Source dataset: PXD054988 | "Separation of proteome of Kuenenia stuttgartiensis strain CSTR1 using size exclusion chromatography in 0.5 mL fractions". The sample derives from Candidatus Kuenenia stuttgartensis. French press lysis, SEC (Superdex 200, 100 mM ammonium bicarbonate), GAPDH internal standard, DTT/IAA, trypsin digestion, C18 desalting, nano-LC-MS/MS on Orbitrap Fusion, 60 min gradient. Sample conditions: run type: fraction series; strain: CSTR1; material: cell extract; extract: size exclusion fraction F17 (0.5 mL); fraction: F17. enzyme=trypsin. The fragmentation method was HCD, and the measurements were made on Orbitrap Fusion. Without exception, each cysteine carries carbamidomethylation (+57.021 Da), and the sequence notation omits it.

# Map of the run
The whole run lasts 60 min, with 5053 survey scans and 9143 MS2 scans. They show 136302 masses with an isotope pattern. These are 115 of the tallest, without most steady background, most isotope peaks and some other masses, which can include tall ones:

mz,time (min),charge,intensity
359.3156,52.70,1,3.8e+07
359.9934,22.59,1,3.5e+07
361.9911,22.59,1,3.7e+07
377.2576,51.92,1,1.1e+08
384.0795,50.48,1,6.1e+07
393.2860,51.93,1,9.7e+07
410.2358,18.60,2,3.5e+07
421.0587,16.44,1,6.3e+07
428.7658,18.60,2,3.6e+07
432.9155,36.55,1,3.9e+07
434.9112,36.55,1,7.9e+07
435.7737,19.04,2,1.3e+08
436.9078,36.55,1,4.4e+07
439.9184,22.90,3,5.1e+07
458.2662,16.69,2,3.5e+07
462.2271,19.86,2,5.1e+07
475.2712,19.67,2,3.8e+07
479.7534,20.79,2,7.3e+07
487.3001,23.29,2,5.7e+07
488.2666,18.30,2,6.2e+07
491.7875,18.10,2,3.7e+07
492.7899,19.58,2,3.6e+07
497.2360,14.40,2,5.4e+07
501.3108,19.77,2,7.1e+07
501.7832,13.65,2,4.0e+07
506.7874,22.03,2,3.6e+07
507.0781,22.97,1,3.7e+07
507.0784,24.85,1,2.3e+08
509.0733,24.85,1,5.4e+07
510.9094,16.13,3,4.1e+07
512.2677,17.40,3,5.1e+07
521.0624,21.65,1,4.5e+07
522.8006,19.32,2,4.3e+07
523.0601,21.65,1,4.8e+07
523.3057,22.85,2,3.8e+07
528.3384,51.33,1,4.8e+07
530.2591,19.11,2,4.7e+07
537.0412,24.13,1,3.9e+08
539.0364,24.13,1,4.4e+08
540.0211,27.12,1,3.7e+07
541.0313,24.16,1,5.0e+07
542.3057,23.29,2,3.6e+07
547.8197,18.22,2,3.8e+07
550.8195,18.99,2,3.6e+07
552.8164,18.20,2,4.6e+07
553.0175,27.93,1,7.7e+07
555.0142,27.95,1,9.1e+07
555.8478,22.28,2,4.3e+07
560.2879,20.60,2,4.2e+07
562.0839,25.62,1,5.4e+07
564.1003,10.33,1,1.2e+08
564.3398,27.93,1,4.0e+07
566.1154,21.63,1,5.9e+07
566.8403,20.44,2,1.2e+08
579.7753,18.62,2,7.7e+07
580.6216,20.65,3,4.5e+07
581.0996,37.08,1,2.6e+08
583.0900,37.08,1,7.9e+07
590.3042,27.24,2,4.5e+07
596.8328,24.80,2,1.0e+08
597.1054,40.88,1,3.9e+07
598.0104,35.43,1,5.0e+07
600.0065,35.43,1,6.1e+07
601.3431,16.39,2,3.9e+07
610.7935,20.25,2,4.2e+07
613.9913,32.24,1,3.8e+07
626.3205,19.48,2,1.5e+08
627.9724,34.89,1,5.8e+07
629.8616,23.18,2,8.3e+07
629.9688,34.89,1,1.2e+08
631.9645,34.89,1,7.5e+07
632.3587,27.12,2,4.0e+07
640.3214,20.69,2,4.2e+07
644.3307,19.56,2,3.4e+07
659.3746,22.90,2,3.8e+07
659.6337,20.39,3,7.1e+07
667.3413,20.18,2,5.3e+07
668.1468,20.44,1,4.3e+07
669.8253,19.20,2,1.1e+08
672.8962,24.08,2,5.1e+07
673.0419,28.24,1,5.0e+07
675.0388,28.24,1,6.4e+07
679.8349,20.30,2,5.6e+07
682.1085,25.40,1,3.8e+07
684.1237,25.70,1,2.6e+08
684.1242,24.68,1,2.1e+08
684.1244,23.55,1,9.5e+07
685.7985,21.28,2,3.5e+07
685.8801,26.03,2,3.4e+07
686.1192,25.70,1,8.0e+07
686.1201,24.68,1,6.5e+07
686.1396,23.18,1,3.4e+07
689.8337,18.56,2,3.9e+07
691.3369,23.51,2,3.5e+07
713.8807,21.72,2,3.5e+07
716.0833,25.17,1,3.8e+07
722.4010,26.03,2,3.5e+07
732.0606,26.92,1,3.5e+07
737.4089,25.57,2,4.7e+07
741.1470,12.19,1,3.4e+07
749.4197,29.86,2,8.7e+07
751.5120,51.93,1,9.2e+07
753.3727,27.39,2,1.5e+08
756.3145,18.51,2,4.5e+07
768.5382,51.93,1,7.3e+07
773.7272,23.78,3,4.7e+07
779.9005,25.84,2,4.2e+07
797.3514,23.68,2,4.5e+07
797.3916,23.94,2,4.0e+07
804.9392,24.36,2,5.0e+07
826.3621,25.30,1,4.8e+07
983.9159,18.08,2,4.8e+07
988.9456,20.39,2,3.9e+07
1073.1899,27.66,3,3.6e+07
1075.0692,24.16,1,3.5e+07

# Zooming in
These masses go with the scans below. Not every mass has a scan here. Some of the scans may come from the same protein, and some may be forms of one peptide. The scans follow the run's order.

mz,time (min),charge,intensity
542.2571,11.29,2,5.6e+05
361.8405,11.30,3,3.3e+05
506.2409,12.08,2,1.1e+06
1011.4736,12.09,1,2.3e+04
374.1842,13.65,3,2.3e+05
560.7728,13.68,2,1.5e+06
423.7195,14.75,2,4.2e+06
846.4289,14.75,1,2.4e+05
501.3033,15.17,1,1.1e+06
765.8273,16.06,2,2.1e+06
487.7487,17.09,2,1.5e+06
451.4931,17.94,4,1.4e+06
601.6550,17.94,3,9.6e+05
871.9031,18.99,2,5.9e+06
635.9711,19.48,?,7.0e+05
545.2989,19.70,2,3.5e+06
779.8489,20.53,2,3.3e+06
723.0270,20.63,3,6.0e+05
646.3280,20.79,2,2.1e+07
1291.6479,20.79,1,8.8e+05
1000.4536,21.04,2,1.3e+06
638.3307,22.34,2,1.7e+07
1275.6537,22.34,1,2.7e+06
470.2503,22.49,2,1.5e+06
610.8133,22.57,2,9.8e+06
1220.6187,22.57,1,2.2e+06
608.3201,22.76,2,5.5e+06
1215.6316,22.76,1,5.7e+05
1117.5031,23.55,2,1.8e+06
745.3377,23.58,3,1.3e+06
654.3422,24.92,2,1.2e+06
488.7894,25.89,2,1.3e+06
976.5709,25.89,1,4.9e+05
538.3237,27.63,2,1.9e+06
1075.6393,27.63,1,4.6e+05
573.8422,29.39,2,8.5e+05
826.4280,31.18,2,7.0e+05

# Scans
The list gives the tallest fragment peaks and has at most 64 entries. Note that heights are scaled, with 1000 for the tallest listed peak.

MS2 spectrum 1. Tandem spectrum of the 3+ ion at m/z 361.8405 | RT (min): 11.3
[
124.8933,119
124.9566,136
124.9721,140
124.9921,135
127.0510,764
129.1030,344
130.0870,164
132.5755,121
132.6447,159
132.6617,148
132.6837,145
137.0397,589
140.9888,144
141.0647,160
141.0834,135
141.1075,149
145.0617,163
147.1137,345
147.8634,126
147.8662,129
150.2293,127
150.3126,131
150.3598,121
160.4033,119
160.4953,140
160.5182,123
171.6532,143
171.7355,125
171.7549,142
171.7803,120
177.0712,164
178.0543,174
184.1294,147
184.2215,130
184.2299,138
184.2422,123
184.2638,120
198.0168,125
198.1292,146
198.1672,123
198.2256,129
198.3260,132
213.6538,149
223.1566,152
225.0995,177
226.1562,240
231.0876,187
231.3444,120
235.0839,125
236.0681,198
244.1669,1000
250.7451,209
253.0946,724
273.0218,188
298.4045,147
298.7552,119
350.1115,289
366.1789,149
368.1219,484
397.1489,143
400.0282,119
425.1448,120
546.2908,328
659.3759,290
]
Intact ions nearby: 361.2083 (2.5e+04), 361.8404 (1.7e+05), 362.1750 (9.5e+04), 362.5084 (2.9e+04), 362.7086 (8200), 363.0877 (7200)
Interpretation: GDDHISNTPK, 90%
From: Glutamate--tRNA ligase (gltX, Q1PYI5, Kuenenia stuttgartiensis)
Fragment matches: 129.1030: y1-H2O; 130.0870: y1-NH3; 145.0617: a2; 147.1137: y1; 226.1562: y2-H2O; 244.1669: y2; 397.1489: a4; 425.1448: b4; 546.2908: y5; 659.3759: y6

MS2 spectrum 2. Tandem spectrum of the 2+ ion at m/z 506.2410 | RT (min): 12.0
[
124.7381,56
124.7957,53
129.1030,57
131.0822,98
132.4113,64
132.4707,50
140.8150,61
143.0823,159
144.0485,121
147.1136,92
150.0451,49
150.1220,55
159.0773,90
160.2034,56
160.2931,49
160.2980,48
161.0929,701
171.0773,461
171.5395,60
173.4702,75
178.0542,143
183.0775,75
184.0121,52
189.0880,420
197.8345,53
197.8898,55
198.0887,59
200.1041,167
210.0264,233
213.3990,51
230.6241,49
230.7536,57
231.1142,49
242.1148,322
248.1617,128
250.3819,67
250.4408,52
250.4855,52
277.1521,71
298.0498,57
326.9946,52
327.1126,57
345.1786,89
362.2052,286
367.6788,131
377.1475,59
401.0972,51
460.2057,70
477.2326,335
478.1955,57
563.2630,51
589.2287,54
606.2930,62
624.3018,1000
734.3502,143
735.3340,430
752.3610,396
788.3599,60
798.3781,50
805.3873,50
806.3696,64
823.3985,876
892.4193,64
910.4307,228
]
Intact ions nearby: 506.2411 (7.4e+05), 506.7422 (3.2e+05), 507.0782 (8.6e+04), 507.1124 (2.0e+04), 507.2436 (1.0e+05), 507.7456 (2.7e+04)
Interpretation: TSAQFDNTK, 99%
From: Glutamate--tRNA ligase (gltX, Q1PYI5, Kuenenia stuttgartiensis)
Fragment matches: 129.1030: y1-H2O; 131.0822: internal SA-CO; 147.1136: y1; 159.0773: internal SA; 161.0929: a2; 171.0773: b2-H2O; 189.0880: b2; 200.1041: internal AQ; 242.1148: b3-H2O; 248.1617: y2; 345.1786: y3-NH3; 362.2052: y3; 367.6788: y6-H2O^2+; 377.1475: internal FDN; 460.2057: y4-NH3; 477.2326: y4; 478.1955: internal FDNT; 606.2930: y5-H2O; 624.3018: y5; 734.3502: y6-H2O; 735.3340: y6-NH3; 752.3610: y6; 805.3873: y7-H2O; 806.3696: y7-NH3; 823.3985: y7; 892.4193: y8-H2O; 910.4307: y8

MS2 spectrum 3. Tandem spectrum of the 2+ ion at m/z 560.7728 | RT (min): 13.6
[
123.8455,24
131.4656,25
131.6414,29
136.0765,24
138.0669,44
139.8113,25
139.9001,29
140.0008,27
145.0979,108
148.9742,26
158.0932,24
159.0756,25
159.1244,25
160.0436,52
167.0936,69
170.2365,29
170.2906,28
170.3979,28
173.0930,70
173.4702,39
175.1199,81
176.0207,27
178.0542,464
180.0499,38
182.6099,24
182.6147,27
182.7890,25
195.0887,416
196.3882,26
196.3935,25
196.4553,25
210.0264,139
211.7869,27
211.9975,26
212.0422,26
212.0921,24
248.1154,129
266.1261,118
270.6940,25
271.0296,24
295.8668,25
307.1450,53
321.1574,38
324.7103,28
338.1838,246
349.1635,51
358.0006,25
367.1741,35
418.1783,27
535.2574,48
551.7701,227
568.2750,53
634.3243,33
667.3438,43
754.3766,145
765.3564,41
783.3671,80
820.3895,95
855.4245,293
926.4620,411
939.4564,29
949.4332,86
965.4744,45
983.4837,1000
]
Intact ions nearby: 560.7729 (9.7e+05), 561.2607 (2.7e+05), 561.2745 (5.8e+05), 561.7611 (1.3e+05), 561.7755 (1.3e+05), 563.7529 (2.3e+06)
Interpretation: HGATSVTEYR, 99%
From: Glutamate--tRNA ligase (gltX, Q1PYI5, Kuenenia stuttgartiensis)
Fragment matches: 136.0765: imm. Y; 145.0979: internal AT-CO; 158.0932: y1-NH3; 167.0936: a2; 173.0930: internal AT; 175.1199: y1; 195.0887: b2; 248.1154: b3-H2O; 266.1261: b3; 321.1574: y2-NH3; 338.1838: y2; 349.1635: b4-H2O; 367.1741: b4; 551.7701: p-H2O^2+; 568.2750: y4; 667.3438: y5; 754.3766: y6; 765.3564: b8-H2O; 783.3671: b8; 855.4245: y7; 926.4620: y8; 965.4744: y9-H2O; 983.4837: y9

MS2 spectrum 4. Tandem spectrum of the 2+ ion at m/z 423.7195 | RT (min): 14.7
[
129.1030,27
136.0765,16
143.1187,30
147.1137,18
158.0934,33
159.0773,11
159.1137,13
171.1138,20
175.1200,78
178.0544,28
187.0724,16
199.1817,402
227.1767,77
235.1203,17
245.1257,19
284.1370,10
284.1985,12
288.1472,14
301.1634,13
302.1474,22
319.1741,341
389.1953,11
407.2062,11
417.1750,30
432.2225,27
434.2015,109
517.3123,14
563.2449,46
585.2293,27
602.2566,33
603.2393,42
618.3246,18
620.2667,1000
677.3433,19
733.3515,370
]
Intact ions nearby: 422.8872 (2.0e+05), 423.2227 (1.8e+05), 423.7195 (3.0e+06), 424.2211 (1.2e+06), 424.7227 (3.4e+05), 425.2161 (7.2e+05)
Interpretation: ILGEDGSR, 99%
From: Glutamate--tRNA ligase (gltX, Q1PYI5, Kuenenia stuttgartiensis)
Fragment matches: 143.1187: internal LG-CO; 158.0934: y1-NH3; 159.0773: internal GE-CO; 171.1138: internal LG; 175.1200: y1; 187.0724: internal GE; 199.1817: a2; 227.1767: b2; 245.1257: y2-NH3; 284.1985: b3; 301.1634: y3-H2O; 302.1474: y3-NH3; 319.1741: y3; 417.1750: y4-NH3; 434.2015: y4; 563.2449: y5; 602.2566: y6-H2O; 603.2393: y6-NH3; 620.2667: y6; 733.3515: y7

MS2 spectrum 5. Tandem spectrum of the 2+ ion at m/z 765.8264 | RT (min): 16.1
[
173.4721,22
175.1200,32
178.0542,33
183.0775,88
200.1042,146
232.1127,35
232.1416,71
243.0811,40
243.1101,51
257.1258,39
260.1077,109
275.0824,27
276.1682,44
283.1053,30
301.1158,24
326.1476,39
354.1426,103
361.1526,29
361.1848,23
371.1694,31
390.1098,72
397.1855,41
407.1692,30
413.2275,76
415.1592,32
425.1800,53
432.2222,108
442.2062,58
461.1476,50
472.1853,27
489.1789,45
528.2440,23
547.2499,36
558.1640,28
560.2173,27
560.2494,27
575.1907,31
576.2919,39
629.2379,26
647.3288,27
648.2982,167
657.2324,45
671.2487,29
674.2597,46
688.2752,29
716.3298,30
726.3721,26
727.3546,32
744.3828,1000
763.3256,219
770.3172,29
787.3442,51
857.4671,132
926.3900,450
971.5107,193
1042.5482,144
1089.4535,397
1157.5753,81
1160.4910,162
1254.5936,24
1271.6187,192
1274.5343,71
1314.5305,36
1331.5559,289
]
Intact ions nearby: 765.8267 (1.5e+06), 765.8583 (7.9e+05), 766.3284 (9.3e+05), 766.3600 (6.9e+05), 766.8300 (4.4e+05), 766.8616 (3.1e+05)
Interpretation: AQGNAYYDTDAEGR, 99%
From: Glutamate--tRNA ligase (gltX, Q1PYI5, Kuenenia stuttgartiensis)
Fragment matches: 175.1200: y1; 183.0775: b2-NH3; 200.1042: b2; 232.1416: y2; 243.1101: internal GNA; 257.1258: b3; 354.1426: b4-NH3; 361.1848: y3; 371.1694: b4; 425.1800: b5-NH3; 432.2222: y4; 442.2062: b5; 547.2499: y5; 648.2982: y6; 763.3256: y7; 926.3900: y8; 1089.4535: y9; 1160.4910: y10; 1274.5343: y11; 1314.5305: y12-NH3; 1331.5559: y12

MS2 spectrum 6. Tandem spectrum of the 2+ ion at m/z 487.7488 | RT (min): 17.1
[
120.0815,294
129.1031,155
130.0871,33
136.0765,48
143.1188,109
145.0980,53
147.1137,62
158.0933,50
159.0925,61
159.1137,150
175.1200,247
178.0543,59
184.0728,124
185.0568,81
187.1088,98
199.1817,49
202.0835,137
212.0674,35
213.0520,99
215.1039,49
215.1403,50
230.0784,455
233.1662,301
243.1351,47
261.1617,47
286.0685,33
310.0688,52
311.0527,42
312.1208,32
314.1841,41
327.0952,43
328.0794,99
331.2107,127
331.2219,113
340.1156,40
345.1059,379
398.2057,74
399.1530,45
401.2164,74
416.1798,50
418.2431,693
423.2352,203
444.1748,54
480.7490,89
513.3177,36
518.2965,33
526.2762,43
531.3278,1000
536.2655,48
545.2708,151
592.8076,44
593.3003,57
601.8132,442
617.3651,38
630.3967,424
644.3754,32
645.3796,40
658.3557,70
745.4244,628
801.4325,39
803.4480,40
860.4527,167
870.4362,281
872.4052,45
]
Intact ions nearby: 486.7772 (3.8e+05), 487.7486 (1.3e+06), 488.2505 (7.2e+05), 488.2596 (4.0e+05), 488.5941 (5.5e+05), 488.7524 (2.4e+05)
Interpretation: NDDVISGVR, 99%
From: Glutamate--tRNA ligase (gltX, Q1PYI5, Kuenenia stuttgartiensis)
Fragment matches: 158.0933: y1-NH3; 175.1200: y1; 187.1088: internal DV-CO; 202.0835: a2; 212.0674: b2-H2O; 213.0520: b2-NH3; 215.1039: internal DV; 230.0784: b2; 314.1841: y3-NH3; 327.0952: b3-H2O; 328.0794: b3-NH3; 331.2107: y3; 345.1059: b3; 401.2164: y4-NH3; 416.1798: a4; 418.2431: y4; 444.1748: b4; 513.3177: y5-H2O; 531.3278: y5; 630.3967: y6; 745.4244: y7; 860.4527: y8

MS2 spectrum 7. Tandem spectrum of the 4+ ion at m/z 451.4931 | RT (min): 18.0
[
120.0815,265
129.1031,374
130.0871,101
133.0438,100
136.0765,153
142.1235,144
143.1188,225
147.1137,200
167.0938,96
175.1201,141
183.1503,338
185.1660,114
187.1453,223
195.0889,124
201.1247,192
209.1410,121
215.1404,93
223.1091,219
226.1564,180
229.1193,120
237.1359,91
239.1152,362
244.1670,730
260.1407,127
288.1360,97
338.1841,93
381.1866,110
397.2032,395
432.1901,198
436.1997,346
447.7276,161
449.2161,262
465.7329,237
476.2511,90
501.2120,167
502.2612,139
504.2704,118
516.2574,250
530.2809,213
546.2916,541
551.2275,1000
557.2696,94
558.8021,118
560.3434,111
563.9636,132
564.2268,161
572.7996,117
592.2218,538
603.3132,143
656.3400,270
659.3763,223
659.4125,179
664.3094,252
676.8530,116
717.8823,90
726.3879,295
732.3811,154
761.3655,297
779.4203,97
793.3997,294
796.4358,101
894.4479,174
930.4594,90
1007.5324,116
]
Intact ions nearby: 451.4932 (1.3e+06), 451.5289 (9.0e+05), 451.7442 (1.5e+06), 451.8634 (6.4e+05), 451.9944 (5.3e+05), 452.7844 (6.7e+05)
Compared with scan 1, the neutral mass is about 719.44 Da heavier. The peaks in common include scan 1's y1, y2, y5 and y6.
Interpretation: ITHVIRGDDHISNTPK, 99%
From: Glutamate--tRNA ligase (gltX, Q1PYI5, Kuenenia stuttgartiensis)
Fragment matches: 129.1031: y1-H2O; 130.0871: y1-NH3; 147.1137: y1; 187.1453: a2; 215.1404: b2; 226.1564: y2-H2O; 244.1670: y2; 338.1841: internal THV; 504.2704: b9^2+; 530.2809: y14^3+; 546.2916: y5; 563.9636: y15^3+; 572.7996: b10^2+; 659.3763: y6; 676.8530: y12^2+; 726.3879: y13^2+; 796.4358: y7; 1007.5324: b9

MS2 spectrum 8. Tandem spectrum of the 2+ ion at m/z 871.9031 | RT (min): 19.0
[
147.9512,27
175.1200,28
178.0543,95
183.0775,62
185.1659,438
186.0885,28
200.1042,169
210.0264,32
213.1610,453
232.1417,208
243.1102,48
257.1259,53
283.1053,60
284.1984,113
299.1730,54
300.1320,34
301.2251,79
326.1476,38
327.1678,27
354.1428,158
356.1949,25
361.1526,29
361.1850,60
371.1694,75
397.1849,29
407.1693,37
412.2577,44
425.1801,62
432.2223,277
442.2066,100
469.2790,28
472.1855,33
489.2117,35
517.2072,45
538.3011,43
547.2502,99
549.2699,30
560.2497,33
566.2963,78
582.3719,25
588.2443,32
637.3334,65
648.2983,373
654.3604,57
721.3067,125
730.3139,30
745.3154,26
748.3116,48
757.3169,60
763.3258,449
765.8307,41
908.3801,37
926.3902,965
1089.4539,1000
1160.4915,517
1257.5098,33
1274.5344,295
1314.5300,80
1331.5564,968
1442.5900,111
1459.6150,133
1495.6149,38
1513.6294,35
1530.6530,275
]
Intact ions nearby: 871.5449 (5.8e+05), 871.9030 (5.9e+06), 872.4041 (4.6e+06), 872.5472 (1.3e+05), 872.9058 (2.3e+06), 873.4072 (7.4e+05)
Relative to scan 5, the neutral mass is about 212.15 Da heavier. Recurring here: that scan's y5, y6, y7, y8, y9, y10, y11 and y12. Moved by the same mass: that scan's b2 to 412.2577 (b4 here), b3 to 469.2790 (b5 here), b5 to 654.3604 (b7 here).
Interpretation: LVAQGNAYYDTDAEGR, 99%
From: Glutamate--tRNA ligase (gltX, Q1PYI5, Kuenenia stuttgartiensis)
Fragment matches: 175.1200: y1; 185.1659: a2; 186.0885: internal QG; 200.1042: internal AQ; 213.1610: b2; 232.1417: y2; 243.1102: internal GNA; 257.1259: internal AQG; 284.1984: b3; 299.1730: internal VAQ; 300.1320: internal QGN; 356.1949: internal VAQG; 361.1850: y3; 371.1694: internal AQGN; 412.2577: b4; 432.2223: y4; 469.2790: b5; 547.2502: y5; 566.2963: b6-NH3; 637.3334: b7-NH3; 648.2983: y6; 654.3604: b7; 721.3067: y13-H2O^2+; 730.3139: y13^2+; 745.3154: y7-H2O; 757.3169: y14-NH3^2+; 763.3258: y7; 765.8307: y14^2+; 908.3801: y8-H2O; 926.3902: y8; 1089.4539: y9; 1160.4915: y10; 1257.5098: y11-NH3; 1274.5344: y11; 1314.5300: y12-NH3; 1331.5564: y12; 1442.5900: y13-NH3; 1459.6150: y13; 1513.6294: y14-NH3; 1530.6530: y14

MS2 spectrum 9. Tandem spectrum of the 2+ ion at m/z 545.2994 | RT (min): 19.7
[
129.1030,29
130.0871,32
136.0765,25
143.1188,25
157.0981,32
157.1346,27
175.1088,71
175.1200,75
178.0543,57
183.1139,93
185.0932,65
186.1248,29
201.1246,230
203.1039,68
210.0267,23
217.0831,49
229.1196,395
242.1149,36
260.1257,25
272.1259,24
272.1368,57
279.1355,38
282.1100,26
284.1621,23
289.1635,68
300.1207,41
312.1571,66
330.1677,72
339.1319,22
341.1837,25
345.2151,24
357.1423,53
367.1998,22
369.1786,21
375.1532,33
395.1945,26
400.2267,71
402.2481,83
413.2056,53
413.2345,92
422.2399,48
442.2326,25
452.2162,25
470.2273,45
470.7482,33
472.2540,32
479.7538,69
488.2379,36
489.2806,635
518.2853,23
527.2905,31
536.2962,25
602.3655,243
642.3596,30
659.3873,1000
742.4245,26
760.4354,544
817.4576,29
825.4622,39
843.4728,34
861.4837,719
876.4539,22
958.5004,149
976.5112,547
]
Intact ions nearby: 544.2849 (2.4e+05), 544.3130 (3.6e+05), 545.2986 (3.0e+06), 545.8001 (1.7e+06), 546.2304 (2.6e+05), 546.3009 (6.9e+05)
Interpretation: IDTTGISINR, 99%
From: Glutamate--tRNA ligase (gltX, Q1PYI5, Kuenenia stuttgartiensis)
Fragment matches: 175.1088: internal TT-CO; 175.1200: y1; 185.0932: internal TT-H2O; 201.1246: a2; 203.1039: internal TT; 217.0831: internal DT; 229.1196: b2; 242.1149: internal TTG-H2O; 260.1257: internal TTG; 272.1368: y2-NH3; 289.1635: y2; 312.1571: b3-H2O; 330.1677: b3; 375.1532: internal DTTG; 402.2481: y3; 413.2056: b4-H2O; 422.2399: y8-H2O^2+; 470.2273: b5-H2O; 472.2540: y4-NH3; 479.7538: y9-H2O^2+; 488.2379: b5; 489.2806: y4; 536.2962: p-H2O^2+; 602.3655: y5; 642.3596: y6-NH3; 659.3873: y6; 742.4245: y7-H2O; 760.4354: y7; 843.4728: y8-H2O; 861.4837: y8; 958.5004: y9-H2O; 976.5112: y9

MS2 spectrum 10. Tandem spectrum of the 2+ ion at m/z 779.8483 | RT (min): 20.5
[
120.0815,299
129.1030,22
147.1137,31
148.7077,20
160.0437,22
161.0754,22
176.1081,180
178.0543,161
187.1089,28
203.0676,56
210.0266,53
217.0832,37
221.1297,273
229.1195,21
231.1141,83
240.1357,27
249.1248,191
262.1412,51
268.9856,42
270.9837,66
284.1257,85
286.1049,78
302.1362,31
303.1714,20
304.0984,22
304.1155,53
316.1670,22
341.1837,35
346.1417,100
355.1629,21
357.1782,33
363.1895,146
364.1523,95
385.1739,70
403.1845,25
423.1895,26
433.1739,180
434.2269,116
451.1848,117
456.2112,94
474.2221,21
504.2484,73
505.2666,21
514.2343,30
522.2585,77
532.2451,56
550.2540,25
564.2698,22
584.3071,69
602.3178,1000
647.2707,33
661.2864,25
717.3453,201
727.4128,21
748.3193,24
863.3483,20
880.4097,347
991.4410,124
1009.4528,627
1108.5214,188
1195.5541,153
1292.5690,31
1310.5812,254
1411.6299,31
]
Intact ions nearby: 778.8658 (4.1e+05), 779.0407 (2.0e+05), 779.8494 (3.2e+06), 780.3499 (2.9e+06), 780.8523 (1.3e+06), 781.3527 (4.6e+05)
Interpretation: FTDSVEYDPAATDK, 99%
From: Glutamate--tRNA ligase (gltX, Q1PYI5, Kuenenia stuttgartiensis)
Fragment matches: 120.0815: imm. F; 129.1030: y1-H2O; 147.1137: y1; 187.1089: internal SV; 203.0676: internal DS; 217.0832: internal TD; 221.1297: a2; 229.1195: internal VE; 231.1141: b2-H2O; 240.1357: internal PAA; 249.1248: b2; 262.1412: y2; 284.1257: internal DPA; 286.1049: internal TDS-H2O; 302.1362: internal DSV; 304.1155: internal TDS; 341.1837: internal PAAT; 346.1417: b3-H2O; 355.1629: internal DPAA; 363.1895: y3; 364.1523: b3; 403.1845: internal TDSV; 423.1895: a4; 433.1739: b4-H2O; 434.2269: y4; 451.1848: b4; 456.2112: internal PAATD; 505.2666: y5; 522.2585: a5; 532.2451: b5-H2O; 550.2540: b5; 584.3071: y6-H2O; 602.3178: y6; 661.2864: b6-H2O; 717.3453: y7; 880.4097: y8; 991.4410: y9-H2O; 1009.4528: y9; 1108.5214: y10; 1195.5541: y11; 1292.5690: y12-H2O; 1310.5812: y12; 1411.6299: y13

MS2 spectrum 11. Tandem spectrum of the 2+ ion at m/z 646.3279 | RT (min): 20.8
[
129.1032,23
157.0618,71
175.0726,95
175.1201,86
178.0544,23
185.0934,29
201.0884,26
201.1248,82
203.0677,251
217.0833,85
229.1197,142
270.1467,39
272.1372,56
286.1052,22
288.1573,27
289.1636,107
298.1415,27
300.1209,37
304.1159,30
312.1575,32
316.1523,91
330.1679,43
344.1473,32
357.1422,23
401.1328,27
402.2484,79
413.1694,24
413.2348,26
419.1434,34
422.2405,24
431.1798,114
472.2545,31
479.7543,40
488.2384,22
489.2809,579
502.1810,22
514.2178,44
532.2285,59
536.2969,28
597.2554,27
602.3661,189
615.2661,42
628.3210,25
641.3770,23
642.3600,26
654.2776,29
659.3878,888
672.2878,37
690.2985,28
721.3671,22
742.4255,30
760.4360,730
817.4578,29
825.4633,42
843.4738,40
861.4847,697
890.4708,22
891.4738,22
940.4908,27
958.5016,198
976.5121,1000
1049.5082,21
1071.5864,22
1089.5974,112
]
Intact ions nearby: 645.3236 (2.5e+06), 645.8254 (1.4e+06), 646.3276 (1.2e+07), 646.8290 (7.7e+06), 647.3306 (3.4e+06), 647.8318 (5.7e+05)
Compared with scan 9, the neutral mass is about 202.06 Da heavier. Shared peaks include that scan's y2, y3, y4, y5, y6, y7, y8 and y9. Shifted by that mass: that scan's b2 to 431.1798 (b4 here), b3 to 532.2285 (b5 here), b5 to 690.2985 (b7 here).
Interpretation: SDIDTTGISINR, 99%
From: Glutamate--tRNA ligase (gltX, Q1PYI5, Kuenenia stuttgartiensis)
Fragment matches: 175.0726: a2; 175.1201: y1; 201.1248: internal IS; 203.0677: b2; 217.0833: internal DT; 229.1197: internal DI; 272.1372: y2-NH3; 288.1573: a3; 289.1636: y2; 298.1415: b3-H2O; 312.1575: internal IDT-H2O; 316.1523: b3; 330.1679: internal IDT; 344.1473: internal DID; 402.2484: y3; 413.1694: b4-H2O; 422.2405: y8-H2O^2+; 431.1798: b4; 472.2545: y4-NH3; 479.7543: y9-H2O^2+; 489.2809: y4; 514.2178: b5-H2O; 532.2285: b5; 536.2969: y10-H2O^2+; 602.3661: y5; 615.2661: b6-H2O; 641.3770: y6-H2O; 642.3600: y6-NH3; 659.3878: y6; 672.2878: b7-H2O; 690.2985: b7; 742.4255: y7-H2O; 760.4360: y7; 843.4738: y8-H2O; 861.4847: y8; 958.5016: y9-H2O; 976.5121: y9; 1071.5864: y10-H2O; 1089.5974: y10

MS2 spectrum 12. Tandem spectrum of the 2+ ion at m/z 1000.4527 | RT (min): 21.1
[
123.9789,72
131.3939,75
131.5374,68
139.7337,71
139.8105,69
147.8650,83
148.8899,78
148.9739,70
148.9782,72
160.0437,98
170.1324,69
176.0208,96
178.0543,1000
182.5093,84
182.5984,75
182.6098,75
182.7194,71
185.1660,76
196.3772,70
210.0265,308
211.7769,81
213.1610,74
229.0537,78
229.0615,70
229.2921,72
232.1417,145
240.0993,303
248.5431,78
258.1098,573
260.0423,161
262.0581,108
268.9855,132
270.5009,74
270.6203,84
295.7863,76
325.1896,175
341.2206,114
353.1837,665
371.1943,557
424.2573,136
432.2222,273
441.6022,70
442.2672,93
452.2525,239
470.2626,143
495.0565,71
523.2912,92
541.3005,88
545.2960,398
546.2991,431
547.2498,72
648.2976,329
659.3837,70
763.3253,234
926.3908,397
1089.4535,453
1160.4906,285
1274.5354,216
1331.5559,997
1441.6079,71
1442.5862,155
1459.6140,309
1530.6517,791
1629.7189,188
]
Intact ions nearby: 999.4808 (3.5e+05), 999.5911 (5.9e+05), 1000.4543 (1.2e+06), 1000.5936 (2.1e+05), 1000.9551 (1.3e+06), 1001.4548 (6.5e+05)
Relative to scan 8, the neutral mass is about 257.10 Da heavier. Shared peaks include scan 8's y7, y8, y9, y10, y11, y12, y13 and y14. Moved by the same mass: scan 8's b2 to 470.2626 (b4 here), b3 to 541.3005 (b5 here).
Interpretation: EQLVAQGNAYYDTDAEGR, 99%
From: Glutamate--tRNA ligase (gltX, Q1PYI5, Kuenenia stuttgartiensis)
Fragment matches: 185.1660: internal LV-CO; 213.1610: internal LV; 232.1417: y2; 240.0993: b2-H2O; 258.1098: b2; 341.2206: internal QLV; 353.1837: b3-H2O; 371.1943: b3; 432.2222: y4; 442.2672: a4; 452.2525: b4-H2O; 470.2626: b4; 523.2912: b5-H2O; 541.3005: b5; 547.2498: y5; 648.2976: y6; 763.3253: y7; 926.3908: y8; 1089.4535: y9; 1160.4906: y10; 1274.5354: y11; 1331.5559: y12; 1441.6079: y13-H2O; 1442.5862: y13-NH3; 1459.6140: y13; 1530.6517: y14; 1629.7189: y15

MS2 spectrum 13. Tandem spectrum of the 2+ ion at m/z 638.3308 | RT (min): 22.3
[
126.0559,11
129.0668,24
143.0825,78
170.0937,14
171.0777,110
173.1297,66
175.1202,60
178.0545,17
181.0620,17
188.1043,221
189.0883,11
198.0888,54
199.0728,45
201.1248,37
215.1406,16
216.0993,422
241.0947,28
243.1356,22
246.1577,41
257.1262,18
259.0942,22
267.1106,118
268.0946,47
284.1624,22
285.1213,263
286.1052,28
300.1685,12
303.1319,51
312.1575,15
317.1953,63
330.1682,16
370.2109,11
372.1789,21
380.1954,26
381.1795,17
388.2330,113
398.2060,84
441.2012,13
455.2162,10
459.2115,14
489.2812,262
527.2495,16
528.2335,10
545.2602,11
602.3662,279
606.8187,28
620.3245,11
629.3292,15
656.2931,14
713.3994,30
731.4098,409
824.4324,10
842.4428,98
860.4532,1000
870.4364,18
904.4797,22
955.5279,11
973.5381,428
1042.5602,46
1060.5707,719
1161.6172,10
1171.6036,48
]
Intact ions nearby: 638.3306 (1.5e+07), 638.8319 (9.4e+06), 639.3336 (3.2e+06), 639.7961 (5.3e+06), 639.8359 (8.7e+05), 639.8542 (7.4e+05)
Interpretation: NTSIEELTAAAR, 99%
From: Glutamate--tRNA ligase (gltX, Q1PYI5, Kuenenia stuttgartiensis)
Fragment matches: 143.0825: internal AA; 171.0777: internal TS-H2O; 173.1297: internal SI-CO; 175.1202: y1; 188.1043: a2; 189.0883: internal TS; 198.0888: b2-H2O; 199.0728: b2-NH3; 201.1248: internal SI; 215.1406: internal LT; 216.0993: b2; 243.1356: internal IE; 246.1577: y2; 259.0942: internal EE; 285.1213: b3-H2O; 286.1052: b3-NH3; 300.1685: y3-NH3; 303.1319: b3; 312.1575: internal SIE-H2O; 317.1953: y3; 330.1682: internal SIE; 372.1789: internal IEE; 388.2330: y4; 398.2060: b4-H2O; 459.2115: internal SIEE; 489.2812: y5; 527.2495: b5-H2O; 528.2335: b5-NH3; 545.2602: b5; 602.3662: y6; 629.3292: p-H2O^2+; 656.2931: b6-H2O; 713.3994: y7-H2O; 731.4098: y7; 842.4428: y8-H2O; 860.4532: y8; 955.5279: y9-H2O; 973.5381: y9; 1042.5602: y10-H2O; 1060.5707: y10; 1161.6172: y11

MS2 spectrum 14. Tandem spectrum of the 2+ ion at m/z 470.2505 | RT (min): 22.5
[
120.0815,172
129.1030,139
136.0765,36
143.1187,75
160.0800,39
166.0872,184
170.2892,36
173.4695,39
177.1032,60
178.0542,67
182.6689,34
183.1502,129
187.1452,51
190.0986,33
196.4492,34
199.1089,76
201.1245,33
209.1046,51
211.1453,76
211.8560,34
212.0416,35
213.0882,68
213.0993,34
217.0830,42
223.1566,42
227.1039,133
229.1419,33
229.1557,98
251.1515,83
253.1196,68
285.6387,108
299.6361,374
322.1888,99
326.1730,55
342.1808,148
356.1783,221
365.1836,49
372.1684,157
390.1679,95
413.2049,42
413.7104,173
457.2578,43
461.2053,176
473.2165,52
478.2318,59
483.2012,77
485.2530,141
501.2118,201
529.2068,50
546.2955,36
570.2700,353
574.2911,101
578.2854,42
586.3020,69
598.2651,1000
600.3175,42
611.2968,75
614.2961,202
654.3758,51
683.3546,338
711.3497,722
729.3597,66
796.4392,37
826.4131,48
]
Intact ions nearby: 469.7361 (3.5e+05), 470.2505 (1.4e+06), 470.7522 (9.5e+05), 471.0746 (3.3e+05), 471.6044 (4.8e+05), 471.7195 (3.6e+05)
Interpretation: LPEYAHIP, 95%
From: Glutamate--tRNA ligase (gltX, Q1PYI5, Kuenenia stuttgartiensis)
Fragment matches: 136.0765: imm. Y; 183.1502: a2; 211.1453: b2; 229.1557: y2; 322.1888: internal AHI; 356.1783: b6^2+; 365.1836: y6^2+; 372.1684: internal YAH; 390.1679: internal PEY; 413.7104: y7^2+; 461.2053: internal PEYA; 485.2530: internal YAHI; 501.2118: internal EYAH; 546.2955: a5; 574.2911: b5; 598.2651: internal PEYAH; 600.3175: y5; 683.3546: a6; 711.3497: b6; 729.3597: y6; 826.4131: y7

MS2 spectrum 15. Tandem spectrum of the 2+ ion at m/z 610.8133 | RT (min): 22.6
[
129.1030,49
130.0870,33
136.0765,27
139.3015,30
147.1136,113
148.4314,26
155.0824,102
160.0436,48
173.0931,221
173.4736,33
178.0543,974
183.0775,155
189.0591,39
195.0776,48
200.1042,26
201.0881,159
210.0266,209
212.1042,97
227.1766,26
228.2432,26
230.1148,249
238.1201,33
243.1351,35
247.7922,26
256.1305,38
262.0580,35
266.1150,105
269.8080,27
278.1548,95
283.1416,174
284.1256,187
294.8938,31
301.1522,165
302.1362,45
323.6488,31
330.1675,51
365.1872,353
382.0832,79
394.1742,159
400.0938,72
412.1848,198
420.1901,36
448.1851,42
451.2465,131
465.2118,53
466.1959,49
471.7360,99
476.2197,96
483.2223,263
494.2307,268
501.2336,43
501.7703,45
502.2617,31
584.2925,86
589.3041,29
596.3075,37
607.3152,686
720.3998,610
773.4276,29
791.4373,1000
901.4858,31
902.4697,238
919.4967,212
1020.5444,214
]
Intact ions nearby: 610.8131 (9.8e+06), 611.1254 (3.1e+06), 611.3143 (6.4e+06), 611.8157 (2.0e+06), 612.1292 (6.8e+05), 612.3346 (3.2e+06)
Interpretation: EATQAILESMK, 99%
From: Glutamate--tRNA ligase (gltX, Q1PYI5, Kuenenia stuttgartiensis)
Fragment matches: 129.1030: y1-H2O; 130.0870: y1-NH3; 147.1136: y1; 173.0931: a2; 183.0775: b2-H2O; 200.1042: internal QA; 201.0881: b2; 212.1042: internal TQ-H2O; 227.1766: internal IL; 230.1148: internal TQ; 243.1351: internal LE; 278.1548: y2; 283.1416: internal ATQ-H2O; 284.1256: b3-H2O; 301.1522: internal ATQ; 302.1362: b3; 330.1675: internal LES; 365.1872: y3; 412.1848: b4-H2O; 451.2465: y8-H2O^2+; 476.2197: y4-H2O; 483.2223: b5-H2O; 494.2307: y4; 501.2336: b5; 501.7703: y9-H2O^2+; 502.2617: y9-NH3^2+; 589.3041: y5-H2O; 596.3075: b6-H2O; 607.3152: y5; 720.3998: y6; 773.4276: y7-H2O; 791.4373: y7; 901.4858: y8-H2O; 902.4697: y8-NH3; 919.4967: y8; 1020.5444: y9

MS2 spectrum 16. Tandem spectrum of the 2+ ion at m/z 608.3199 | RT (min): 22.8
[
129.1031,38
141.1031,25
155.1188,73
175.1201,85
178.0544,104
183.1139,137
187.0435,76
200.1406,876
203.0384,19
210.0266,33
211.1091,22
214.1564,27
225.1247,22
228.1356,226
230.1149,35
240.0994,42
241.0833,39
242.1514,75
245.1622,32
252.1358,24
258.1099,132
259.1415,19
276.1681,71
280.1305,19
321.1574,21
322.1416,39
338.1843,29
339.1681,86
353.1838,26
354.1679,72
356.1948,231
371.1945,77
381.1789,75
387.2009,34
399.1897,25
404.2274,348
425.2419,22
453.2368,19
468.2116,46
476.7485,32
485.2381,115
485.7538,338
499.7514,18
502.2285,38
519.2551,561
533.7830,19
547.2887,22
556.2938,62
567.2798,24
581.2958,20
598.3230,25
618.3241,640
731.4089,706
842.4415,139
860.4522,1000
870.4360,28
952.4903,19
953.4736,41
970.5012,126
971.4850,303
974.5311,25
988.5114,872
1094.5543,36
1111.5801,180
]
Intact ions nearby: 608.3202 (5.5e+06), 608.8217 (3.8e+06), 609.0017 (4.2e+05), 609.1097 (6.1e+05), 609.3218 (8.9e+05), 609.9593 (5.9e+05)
Interpretation: NLQELVDQTR, 99%
From: Glutamate--tRNA ligase (gltX, Q1PYI5, Kuenenia stuttgartiensis)
Fragment matches: 175.1201: y1; 200.1406: a2; 211.1091: b2-NH3; 214.1564: internal LQ-CO; 228.1356: b2; 230.1149: internal QT; 240.0994: internal QE-H2O; 242.1514: internal LQ; 258.1099: internal QE; 259.1415: y2-NH3; 276.1681: y2; 338.1843: b3-H2O; 339.1681: b3-NH3; 353.1838: internal LQE-H2O; 356.1948: b3; 371.1945: internal LQE; 387.2009: y3-NH3; 404.2274: y3; 468.2116: b4-NH3; 485.2381: b4; 485.7538: y8-H2O^2+; 502.2285: y4-NH3; 519.2551: y4; 581.2958: b5-NH3; 598.3230: b5; 618.3241: y5; 731.4089: y6; 842.4415: y7-H2O; 860.4522: y7; 970.5012: y8-H2O; 971.4850: y8-NH3; 988.5114: y8

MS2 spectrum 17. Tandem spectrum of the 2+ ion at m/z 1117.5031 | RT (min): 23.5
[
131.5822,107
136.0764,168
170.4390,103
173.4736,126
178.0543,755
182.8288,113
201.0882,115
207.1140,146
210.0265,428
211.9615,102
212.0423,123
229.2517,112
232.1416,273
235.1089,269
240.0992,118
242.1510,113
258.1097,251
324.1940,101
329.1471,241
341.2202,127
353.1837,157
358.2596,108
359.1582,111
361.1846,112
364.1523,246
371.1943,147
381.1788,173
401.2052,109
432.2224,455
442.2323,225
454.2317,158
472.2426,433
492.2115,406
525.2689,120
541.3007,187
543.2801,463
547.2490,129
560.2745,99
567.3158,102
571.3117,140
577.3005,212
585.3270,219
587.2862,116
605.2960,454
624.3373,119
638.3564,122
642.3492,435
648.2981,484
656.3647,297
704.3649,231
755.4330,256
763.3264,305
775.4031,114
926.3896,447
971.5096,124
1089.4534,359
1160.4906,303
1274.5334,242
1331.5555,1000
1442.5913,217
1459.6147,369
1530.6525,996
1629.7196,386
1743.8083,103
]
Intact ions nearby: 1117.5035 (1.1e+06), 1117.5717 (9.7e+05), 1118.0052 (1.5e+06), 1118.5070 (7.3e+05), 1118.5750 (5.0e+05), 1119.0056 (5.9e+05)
Against scan 12, the neutral mass is about 234.10 Da heavier. The peaks in common include that scan's y8, y9, y10, y11, y12, y13, y14 and y15. Shifted by that mass: scan 12's b2 to 492.2115 (b4 here), b3 to 605.2960 (b5 here), b4 to 704.3649 (b6 here), b5 to 775.4031 (b7 here).
Interpretation: YAEQLVAQGNAYYDTDAEGR, 99%
From: Glutamate--tRNA ligase (gltX, Q1PYI5, Kuenenia stuttgartiensis)
Fragment matches: 136.0764: imm. Y; 201.0882: internal AE; 207.1140: a2; 232.1416: y2; 235.1089: b2; 240.0992: internal EQ-H2O; 242.1510: internal QL; 258.1097: internal EQ; 329.1471: internal AEQ; 341.2202: internal QLV; 353.1837: internal EQL-H2O; 361.1846: y3; 364.1523: b3; 371.1943: internal EQL; 432.2224: y4; 442.2323: internal AEQL; 492.2115: b4; 547.2490: y5; 577.3005: a5; 587.2862: b5-H2O; 605.2960: b5; 648.2981: y6; 704.3649: b6; 763.3264: y7; 775.4031: b7; 926.3896: y8; 1089.4534: y9; 1160.4906: y10; 1274.5334: y11; 1331.5555: y12; 1442.5913: y13-NH3; 1459.6147: y13; 1530.6525: y14; 1629.7196: y15

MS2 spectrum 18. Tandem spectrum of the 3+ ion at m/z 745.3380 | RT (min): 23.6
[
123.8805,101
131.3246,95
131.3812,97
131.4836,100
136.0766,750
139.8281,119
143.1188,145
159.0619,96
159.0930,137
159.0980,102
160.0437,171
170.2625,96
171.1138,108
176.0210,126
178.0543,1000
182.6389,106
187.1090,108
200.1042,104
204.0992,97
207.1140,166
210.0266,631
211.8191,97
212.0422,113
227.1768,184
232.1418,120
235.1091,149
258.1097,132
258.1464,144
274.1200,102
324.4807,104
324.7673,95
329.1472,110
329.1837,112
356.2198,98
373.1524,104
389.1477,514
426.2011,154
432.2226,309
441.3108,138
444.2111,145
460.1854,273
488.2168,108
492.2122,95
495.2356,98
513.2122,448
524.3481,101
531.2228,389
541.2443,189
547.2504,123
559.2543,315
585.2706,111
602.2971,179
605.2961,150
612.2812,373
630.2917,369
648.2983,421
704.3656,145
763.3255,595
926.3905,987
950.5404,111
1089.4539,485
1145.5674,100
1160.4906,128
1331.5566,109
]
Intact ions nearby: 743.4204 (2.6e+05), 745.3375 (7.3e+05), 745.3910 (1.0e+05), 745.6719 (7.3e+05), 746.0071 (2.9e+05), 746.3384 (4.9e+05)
Same neutral mass as scan 17, in a different charge state and at about the same time. Shared peaks include scan 17's y4, y5, y6, y7, y8, y9, y10 and y12.
Interpretation: YAEQLVAQGNAYYDTDAEGR, 99%
From: Glutamate--tRNA ligase (gltX, Q1PYI5, Kuenenia stuttgartiensis)
Fragment matches: 136.0766: imm. Y; 207.1140: a2; 232.1418: y2; 235.1091: b2; 258.1097: internal AEG; 329.1472: internal AEQ; 432.2226: y4; 492.2122: b4; 547.2504: y5; 605.2961: b5; 630.2917: y6-H2O; 648.2983: y6; 704.3656: b6; 763.3255: y7; 926.3905: y8; 1089.4539: y9; 1145.5674: b11; 1160.4906: y10; 1331.5566: y12

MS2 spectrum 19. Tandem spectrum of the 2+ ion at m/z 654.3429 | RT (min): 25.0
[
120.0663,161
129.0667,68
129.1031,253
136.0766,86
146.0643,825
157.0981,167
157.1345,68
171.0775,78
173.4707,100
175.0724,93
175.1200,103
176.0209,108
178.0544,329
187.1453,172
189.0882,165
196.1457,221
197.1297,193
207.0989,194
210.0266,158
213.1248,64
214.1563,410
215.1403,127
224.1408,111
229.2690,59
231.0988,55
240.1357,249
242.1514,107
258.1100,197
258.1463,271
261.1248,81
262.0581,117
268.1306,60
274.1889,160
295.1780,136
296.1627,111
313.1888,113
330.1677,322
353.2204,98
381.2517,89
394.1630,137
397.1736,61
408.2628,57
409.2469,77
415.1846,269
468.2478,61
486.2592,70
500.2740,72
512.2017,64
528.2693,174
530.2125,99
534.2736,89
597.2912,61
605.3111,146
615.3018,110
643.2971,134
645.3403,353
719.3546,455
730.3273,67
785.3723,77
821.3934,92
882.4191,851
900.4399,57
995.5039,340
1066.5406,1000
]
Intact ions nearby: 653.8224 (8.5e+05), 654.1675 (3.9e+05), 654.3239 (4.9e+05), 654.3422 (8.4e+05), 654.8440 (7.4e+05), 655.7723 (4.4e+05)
Interpretation: QIALYNAMEVR, 99%
From: Glutamate--tRNA ligase (gltX, Q1PYI5, Kuenenia stuttgartiensis)
Fragment matches: 136.0766: imm. Y; 175.1200: y1; 214.1563: a2; 224.1408: b2-H2O; 242.1514: b2; 274.1889: y2; 295.1780: b3-H2O; 296.1627: b3-NH3; 313.1888: b3; 408.2628: b4-H2O; 409.2469: b4-NH3; 534.2736: y4; 605.3111: y5; 645.3403: p-H2O^2+; 719.3546: y6; 882.4191: y7; 995.5039: y8; 1066.5406: y9

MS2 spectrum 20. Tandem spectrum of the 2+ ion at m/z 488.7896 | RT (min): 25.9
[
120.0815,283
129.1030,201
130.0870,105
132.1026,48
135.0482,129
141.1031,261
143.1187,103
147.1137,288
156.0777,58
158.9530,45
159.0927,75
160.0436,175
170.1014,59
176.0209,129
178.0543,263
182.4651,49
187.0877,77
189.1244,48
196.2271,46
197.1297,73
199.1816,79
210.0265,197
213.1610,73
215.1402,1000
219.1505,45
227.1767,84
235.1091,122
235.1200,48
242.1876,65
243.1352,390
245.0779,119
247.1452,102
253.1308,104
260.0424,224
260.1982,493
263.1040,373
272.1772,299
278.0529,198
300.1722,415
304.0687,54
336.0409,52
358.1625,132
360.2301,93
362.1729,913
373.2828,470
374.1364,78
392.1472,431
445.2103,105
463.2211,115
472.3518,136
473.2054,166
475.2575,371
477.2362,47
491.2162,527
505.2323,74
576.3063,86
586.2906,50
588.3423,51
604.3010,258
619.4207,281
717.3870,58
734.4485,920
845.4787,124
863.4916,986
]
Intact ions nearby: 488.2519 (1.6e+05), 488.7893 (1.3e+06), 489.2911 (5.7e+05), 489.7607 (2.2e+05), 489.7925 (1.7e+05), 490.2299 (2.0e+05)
Interpretation: IEDFVILK, 99%
From: Glutamate--tRNA ligase (gltX, Q1PYI5, Kuenenia stuttgartiensis)
Fragment matches: 120.0815: imm. F; 129.1030: y1-H2O; 130.0870: y1-NH3; 147.1137: y1; 199.1816: internal IL-CO; 213.1610: internal VI; 215.1402: a2; 219.1505: internal FV-CO; 227.1767: internal IL; 235.1091: internal DF-CO; 242.1876: y2-H2O; 243.1352: b2; 245.0779: internal ED; 247.1452: internal FV; 260.1982: y2; 263.1040: internal DF; 358.1625: b3; 360.2301: internal FVI; 362.1729: internal DFV; 373.2828: y3; 374.1364: internal EDF-H2O; 392.1472: internal EDF; 472.3518: y4; 475.2575: internal DFVI; 477.2362: a4; 491.2162: internal EDFV; 505.2323: b4; 576.3063: a5; 586.2906: b5-H2O; 604.3010: b5; 619.4207: y5; 717.3870: b6; 734.4485: y6; 845.4787: y7-H2O; 863.4916: y7

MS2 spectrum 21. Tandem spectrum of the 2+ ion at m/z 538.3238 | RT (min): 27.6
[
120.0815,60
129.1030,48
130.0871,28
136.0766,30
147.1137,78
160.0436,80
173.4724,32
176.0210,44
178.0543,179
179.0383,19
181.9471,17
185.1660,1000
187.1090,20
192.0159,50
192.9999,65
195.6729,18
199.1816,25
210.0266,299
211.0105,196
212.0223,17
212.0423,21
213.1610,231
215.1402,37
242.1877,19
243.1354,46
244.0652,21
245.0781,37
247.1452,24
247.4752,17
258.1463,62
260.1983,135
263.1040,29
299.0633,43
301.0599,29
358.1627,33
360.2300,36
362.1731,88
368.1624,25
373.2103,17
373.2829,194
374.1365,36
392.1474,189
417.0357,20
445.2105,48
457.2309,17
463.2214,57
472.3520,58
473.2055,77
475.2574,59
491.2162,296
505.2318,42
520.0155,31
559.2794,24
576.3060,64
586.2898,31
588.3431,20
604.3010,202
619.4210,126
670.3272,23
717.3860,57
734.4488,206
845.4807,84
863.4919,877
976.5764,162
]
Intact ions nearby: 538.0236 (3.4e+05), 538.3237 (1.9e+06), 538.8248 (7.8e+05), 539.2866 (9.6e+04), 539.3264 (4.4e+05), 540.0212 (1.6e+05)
Compared with scan 20, this peptide measures about 99.07 Da heavier. Shared peaks include that scan's y1, y2, y3, y4, y5, y6 and y7. Moved by the same mass: that scan's b3 to 457.2309 (b4 here), b4 to 604.3010 (b5 here).
Interpretation: VIEDFVILK, 99%
From: Glutamate--tRNA ligase (gltX, Q1PYI5, Kuenenia stuttgartiensis)
Fragment matches: 120.0815: imm. F; 129.1030: y1-H2O; 130.0871: y1-NH3; 147.1137: y1; 185.1660: a2; 213.1610: b2; 215.1402: internal IE-CO; 242.1877: y2-H2O; 243.1354: internal IE; 245.0781: internal ED; 247.1452: internal FV; 260.1983: y2; 263.1040: internal DF; 358.1627: internal IED; 360.2300: internal FVI; 362.1731: internal DFV; 373.2829: y3; 374.1365: internal EDF-H2O; 392.1474: internal EDF; 457.2309: b4; 472.3520: y4; 475.2574: internal DFVI; 491.2162: internal EDFV; 505.2318: internal IEDF; 576.3060: a5; 586.2898: b5-H2O; 604.3010: b5; 619.4210: y5; 734.4488: y6; 845.4807: y7-H2O; 863.4919: y7; 976.5764: y8

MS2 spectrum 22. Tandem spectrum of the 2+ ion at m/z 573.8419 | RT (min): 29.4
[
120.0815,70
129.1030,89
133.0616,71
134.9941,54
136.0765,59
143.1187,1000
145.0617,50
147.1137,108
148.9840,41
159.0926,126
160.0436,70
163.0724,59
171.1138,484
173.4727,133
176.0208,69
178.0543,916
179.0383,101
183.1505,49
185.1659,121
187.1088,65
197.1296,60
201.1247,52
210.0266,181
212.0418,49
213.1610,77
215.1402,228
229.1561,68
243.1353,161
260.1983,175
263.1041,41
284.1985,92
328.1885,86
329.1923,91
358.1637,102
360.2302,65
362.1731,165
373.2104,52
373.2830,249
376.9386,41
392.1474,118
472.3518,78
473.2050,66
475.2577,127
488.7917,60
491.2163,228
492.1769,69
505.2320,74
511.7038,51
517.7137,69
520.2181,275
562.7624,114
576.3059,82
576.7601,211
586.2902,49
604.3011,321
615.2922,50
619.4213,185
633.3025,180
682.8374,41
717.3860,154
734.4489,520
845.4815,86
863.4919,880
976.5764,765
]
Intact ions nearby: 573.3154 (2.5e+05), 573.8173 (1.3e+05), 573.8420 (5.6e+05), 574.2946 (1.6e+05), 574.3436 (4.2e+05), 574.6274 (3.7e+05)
Compared with scan 21, this peptide measures about 71.04 Da heavier. The peaks in common include scan 21's y1, y2, y3, y4, y5, y6, y7 and y8. Shifted by that mass: scan 21's b2 to 284.1985 (b3 here).
Interpretation: AVIEDFVILK, 99%
From: Glutamate--tRNA ligase (gltX, Q1PYI5, Kuenenia stuttgartiensis)
Fragment matches: 120.0815: imm. F; 129.1030: y1-H2O; 143.1187: a2; 147.1137: y1; 171.1138: b2; 185.1659: internal VI-CO; 213.1610: internal VI; 215.1402: internal IE-CO; 243.1353: internal IE; 260.1983: y2; 263.1041: internal DF; 284.1985: b3; 358.1637: internal IED; 360.2302: internal FVI; 362.1731: internal DFV; 373.2830: y3; 392.1474: internal EDF; 472.3518: y4; 475.2577: internal DFVI; 488.7917: y8^2+; 491.2163: internal EDFV; 505.2320: internal IEDF; 619.4213: y5; 734.4489: y6; 845.4815: y7-H2O; 863.4919: y7; 976.5764: y8

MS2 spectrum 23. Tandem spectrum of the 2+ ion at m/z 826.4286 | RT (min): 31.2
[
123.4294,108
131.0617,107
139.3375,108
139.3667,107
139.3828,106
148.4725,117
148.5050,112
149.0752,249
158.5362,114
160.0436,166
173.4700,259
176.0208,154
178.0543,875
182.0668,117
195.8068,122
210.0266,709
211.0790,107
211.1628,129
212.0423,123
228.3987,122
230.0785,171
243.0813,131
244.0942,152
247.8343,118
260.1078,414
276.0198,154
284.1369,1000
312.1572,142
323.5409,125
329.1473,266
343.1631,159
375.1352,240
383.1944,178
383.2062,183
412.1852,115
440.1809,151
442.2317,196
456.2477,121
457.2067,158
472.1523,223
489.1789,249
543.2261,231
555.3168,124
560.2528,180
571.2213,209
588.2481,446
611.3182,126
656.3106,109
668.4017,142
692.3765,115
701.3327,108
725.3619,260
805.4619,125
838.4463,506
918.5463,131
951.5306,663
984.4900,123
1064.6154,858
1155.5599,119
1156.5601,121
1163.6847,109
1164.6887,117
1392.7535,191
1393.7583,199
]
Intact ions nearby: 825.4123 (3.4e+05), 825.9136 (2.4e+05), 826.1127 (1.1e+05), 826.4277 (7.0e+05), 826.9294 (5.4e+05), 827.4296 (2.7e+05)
Interpretation: MQDNVIILNDLVHGA, 99%
From: Glutamate--tRNA ligase (gltX, Q1PYI5, Kuenenia stuttgartiensis)
Fragment matches: 230.0785: internal DN; 243.0813: b2-NH3; 244.0942: internal QD; 260.1078: b2; 284.1369: y3; 329.1473: internal DNV; 343.1631: internal LND; 375.1352: b3; 383.2062: y4; 442.2317: internal DNVI; 456.2477: internal ILND; 457.2067: internal QDNV; 472.1523: b4-NH3; 489.1789: b4; 560.2528: a5; 571.2213: b5-NH3; 588.2481: b5; 611.3182: y6; 701.3327: b6; 725.3619: y7; 838.4463: y8; 951.5306: y9; 1064.6154: y10; 1163.6847: y11; 1164.6887: y11 iso1; 1392.7535: y13; 1393.7583: y13 iso1

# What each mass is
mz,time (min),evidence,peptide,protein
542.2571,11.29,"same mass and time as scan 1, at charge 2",GDDHISNTPK,gltX
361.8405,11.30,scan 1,GDDHISNTPK,gltX
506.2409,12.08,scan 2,TSAQFDNTK,gltX
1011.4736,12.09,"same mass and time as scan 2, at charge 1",TSAQFDNTK,gltX
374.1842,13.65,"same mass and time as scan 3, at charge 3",HGATSVTEYR,gltX
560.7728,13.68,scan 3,HGATSVTEYR,gltX
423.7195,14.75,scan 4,ILGEDGSR,gltX
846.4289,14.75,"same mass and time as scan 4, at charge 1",ILGEDGSR,gltX
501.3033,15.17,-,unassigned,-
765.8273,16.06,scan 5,AQGNAYYDTDAEGR,gltX
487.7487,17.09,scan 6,NDDVISGVR,gltX
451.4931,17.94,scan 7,ITHVIRGDDHISNTPK,gltX
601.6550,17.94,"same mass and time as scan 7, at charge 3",ITHVIRGDDHISNTPK,gltX
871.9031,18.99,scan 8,LVAQGNAYYDTDAEGR,gltX
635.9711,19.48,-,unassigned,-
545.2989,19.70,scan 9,IDTTGISINR,gltX
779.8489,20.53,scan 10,FTDSVEYDPAATDK,gltX
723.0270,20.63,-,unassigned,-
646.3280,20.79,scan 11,SDIDTTGISINR,gltX
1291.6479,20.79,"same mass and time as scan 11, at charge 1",SDIDTTGISINR,gltX
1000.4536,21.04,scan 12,EQLVAQGNAYYDTDAEGR,gltX
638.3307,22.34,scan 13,NTSIEELTAAAR,gltX
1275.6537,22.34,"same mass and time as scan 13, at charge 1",NTSIEELTAAAR,gltX
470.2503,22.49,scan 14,LPEYAHIP,gltX
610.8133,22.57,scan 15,EATQAILESMK,gltX
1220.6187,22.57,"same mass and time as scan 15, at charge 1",EATQAILESMK,gltX
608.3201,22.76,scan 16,NLQELVDQTR,gltX
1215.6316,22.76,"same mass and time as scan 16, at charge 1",NLQELVDQTR,gltX
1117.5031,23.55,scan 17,YAEQLVAQGNAYYDTDAEGR,gltX
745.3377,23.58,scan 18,YAEQLVAQGNAYYDTDAEGR,gltX
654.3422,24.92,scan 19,QIALYNAMEVR,gltX
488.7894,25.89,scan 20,IEDFVILK,gltX
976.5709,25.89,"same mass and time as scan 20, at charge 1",IEDFVILK,gltX
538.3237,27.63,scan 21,VIEDFVILK,gltX
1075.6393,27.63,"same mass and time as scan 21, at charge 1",VIEDFVILK,gltX
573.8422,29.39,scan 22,AVIEDFVILK,gltX
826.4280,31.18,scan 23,MQDNVIILNDLVHGA,gltX

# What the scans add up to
- Scans 1, 2, 3, 4, 5, 6, 7, 8, 9, 10, 11, 12, 13, 14, 15, 16, 17, 18, 19, 20, 21, 22 and 23: 22 peptides of Glutamate--tRNA ligase (gltX, Q1PYI5, Kuenenia stuttgartiensis). These scans cover residues 15-23, 71-81, 104-123, 130-144, 150-159, 179-213, 215-222, 227-236, 280-288, 299-310, 316-327, 341-350 and 353-366 of its 462 residues.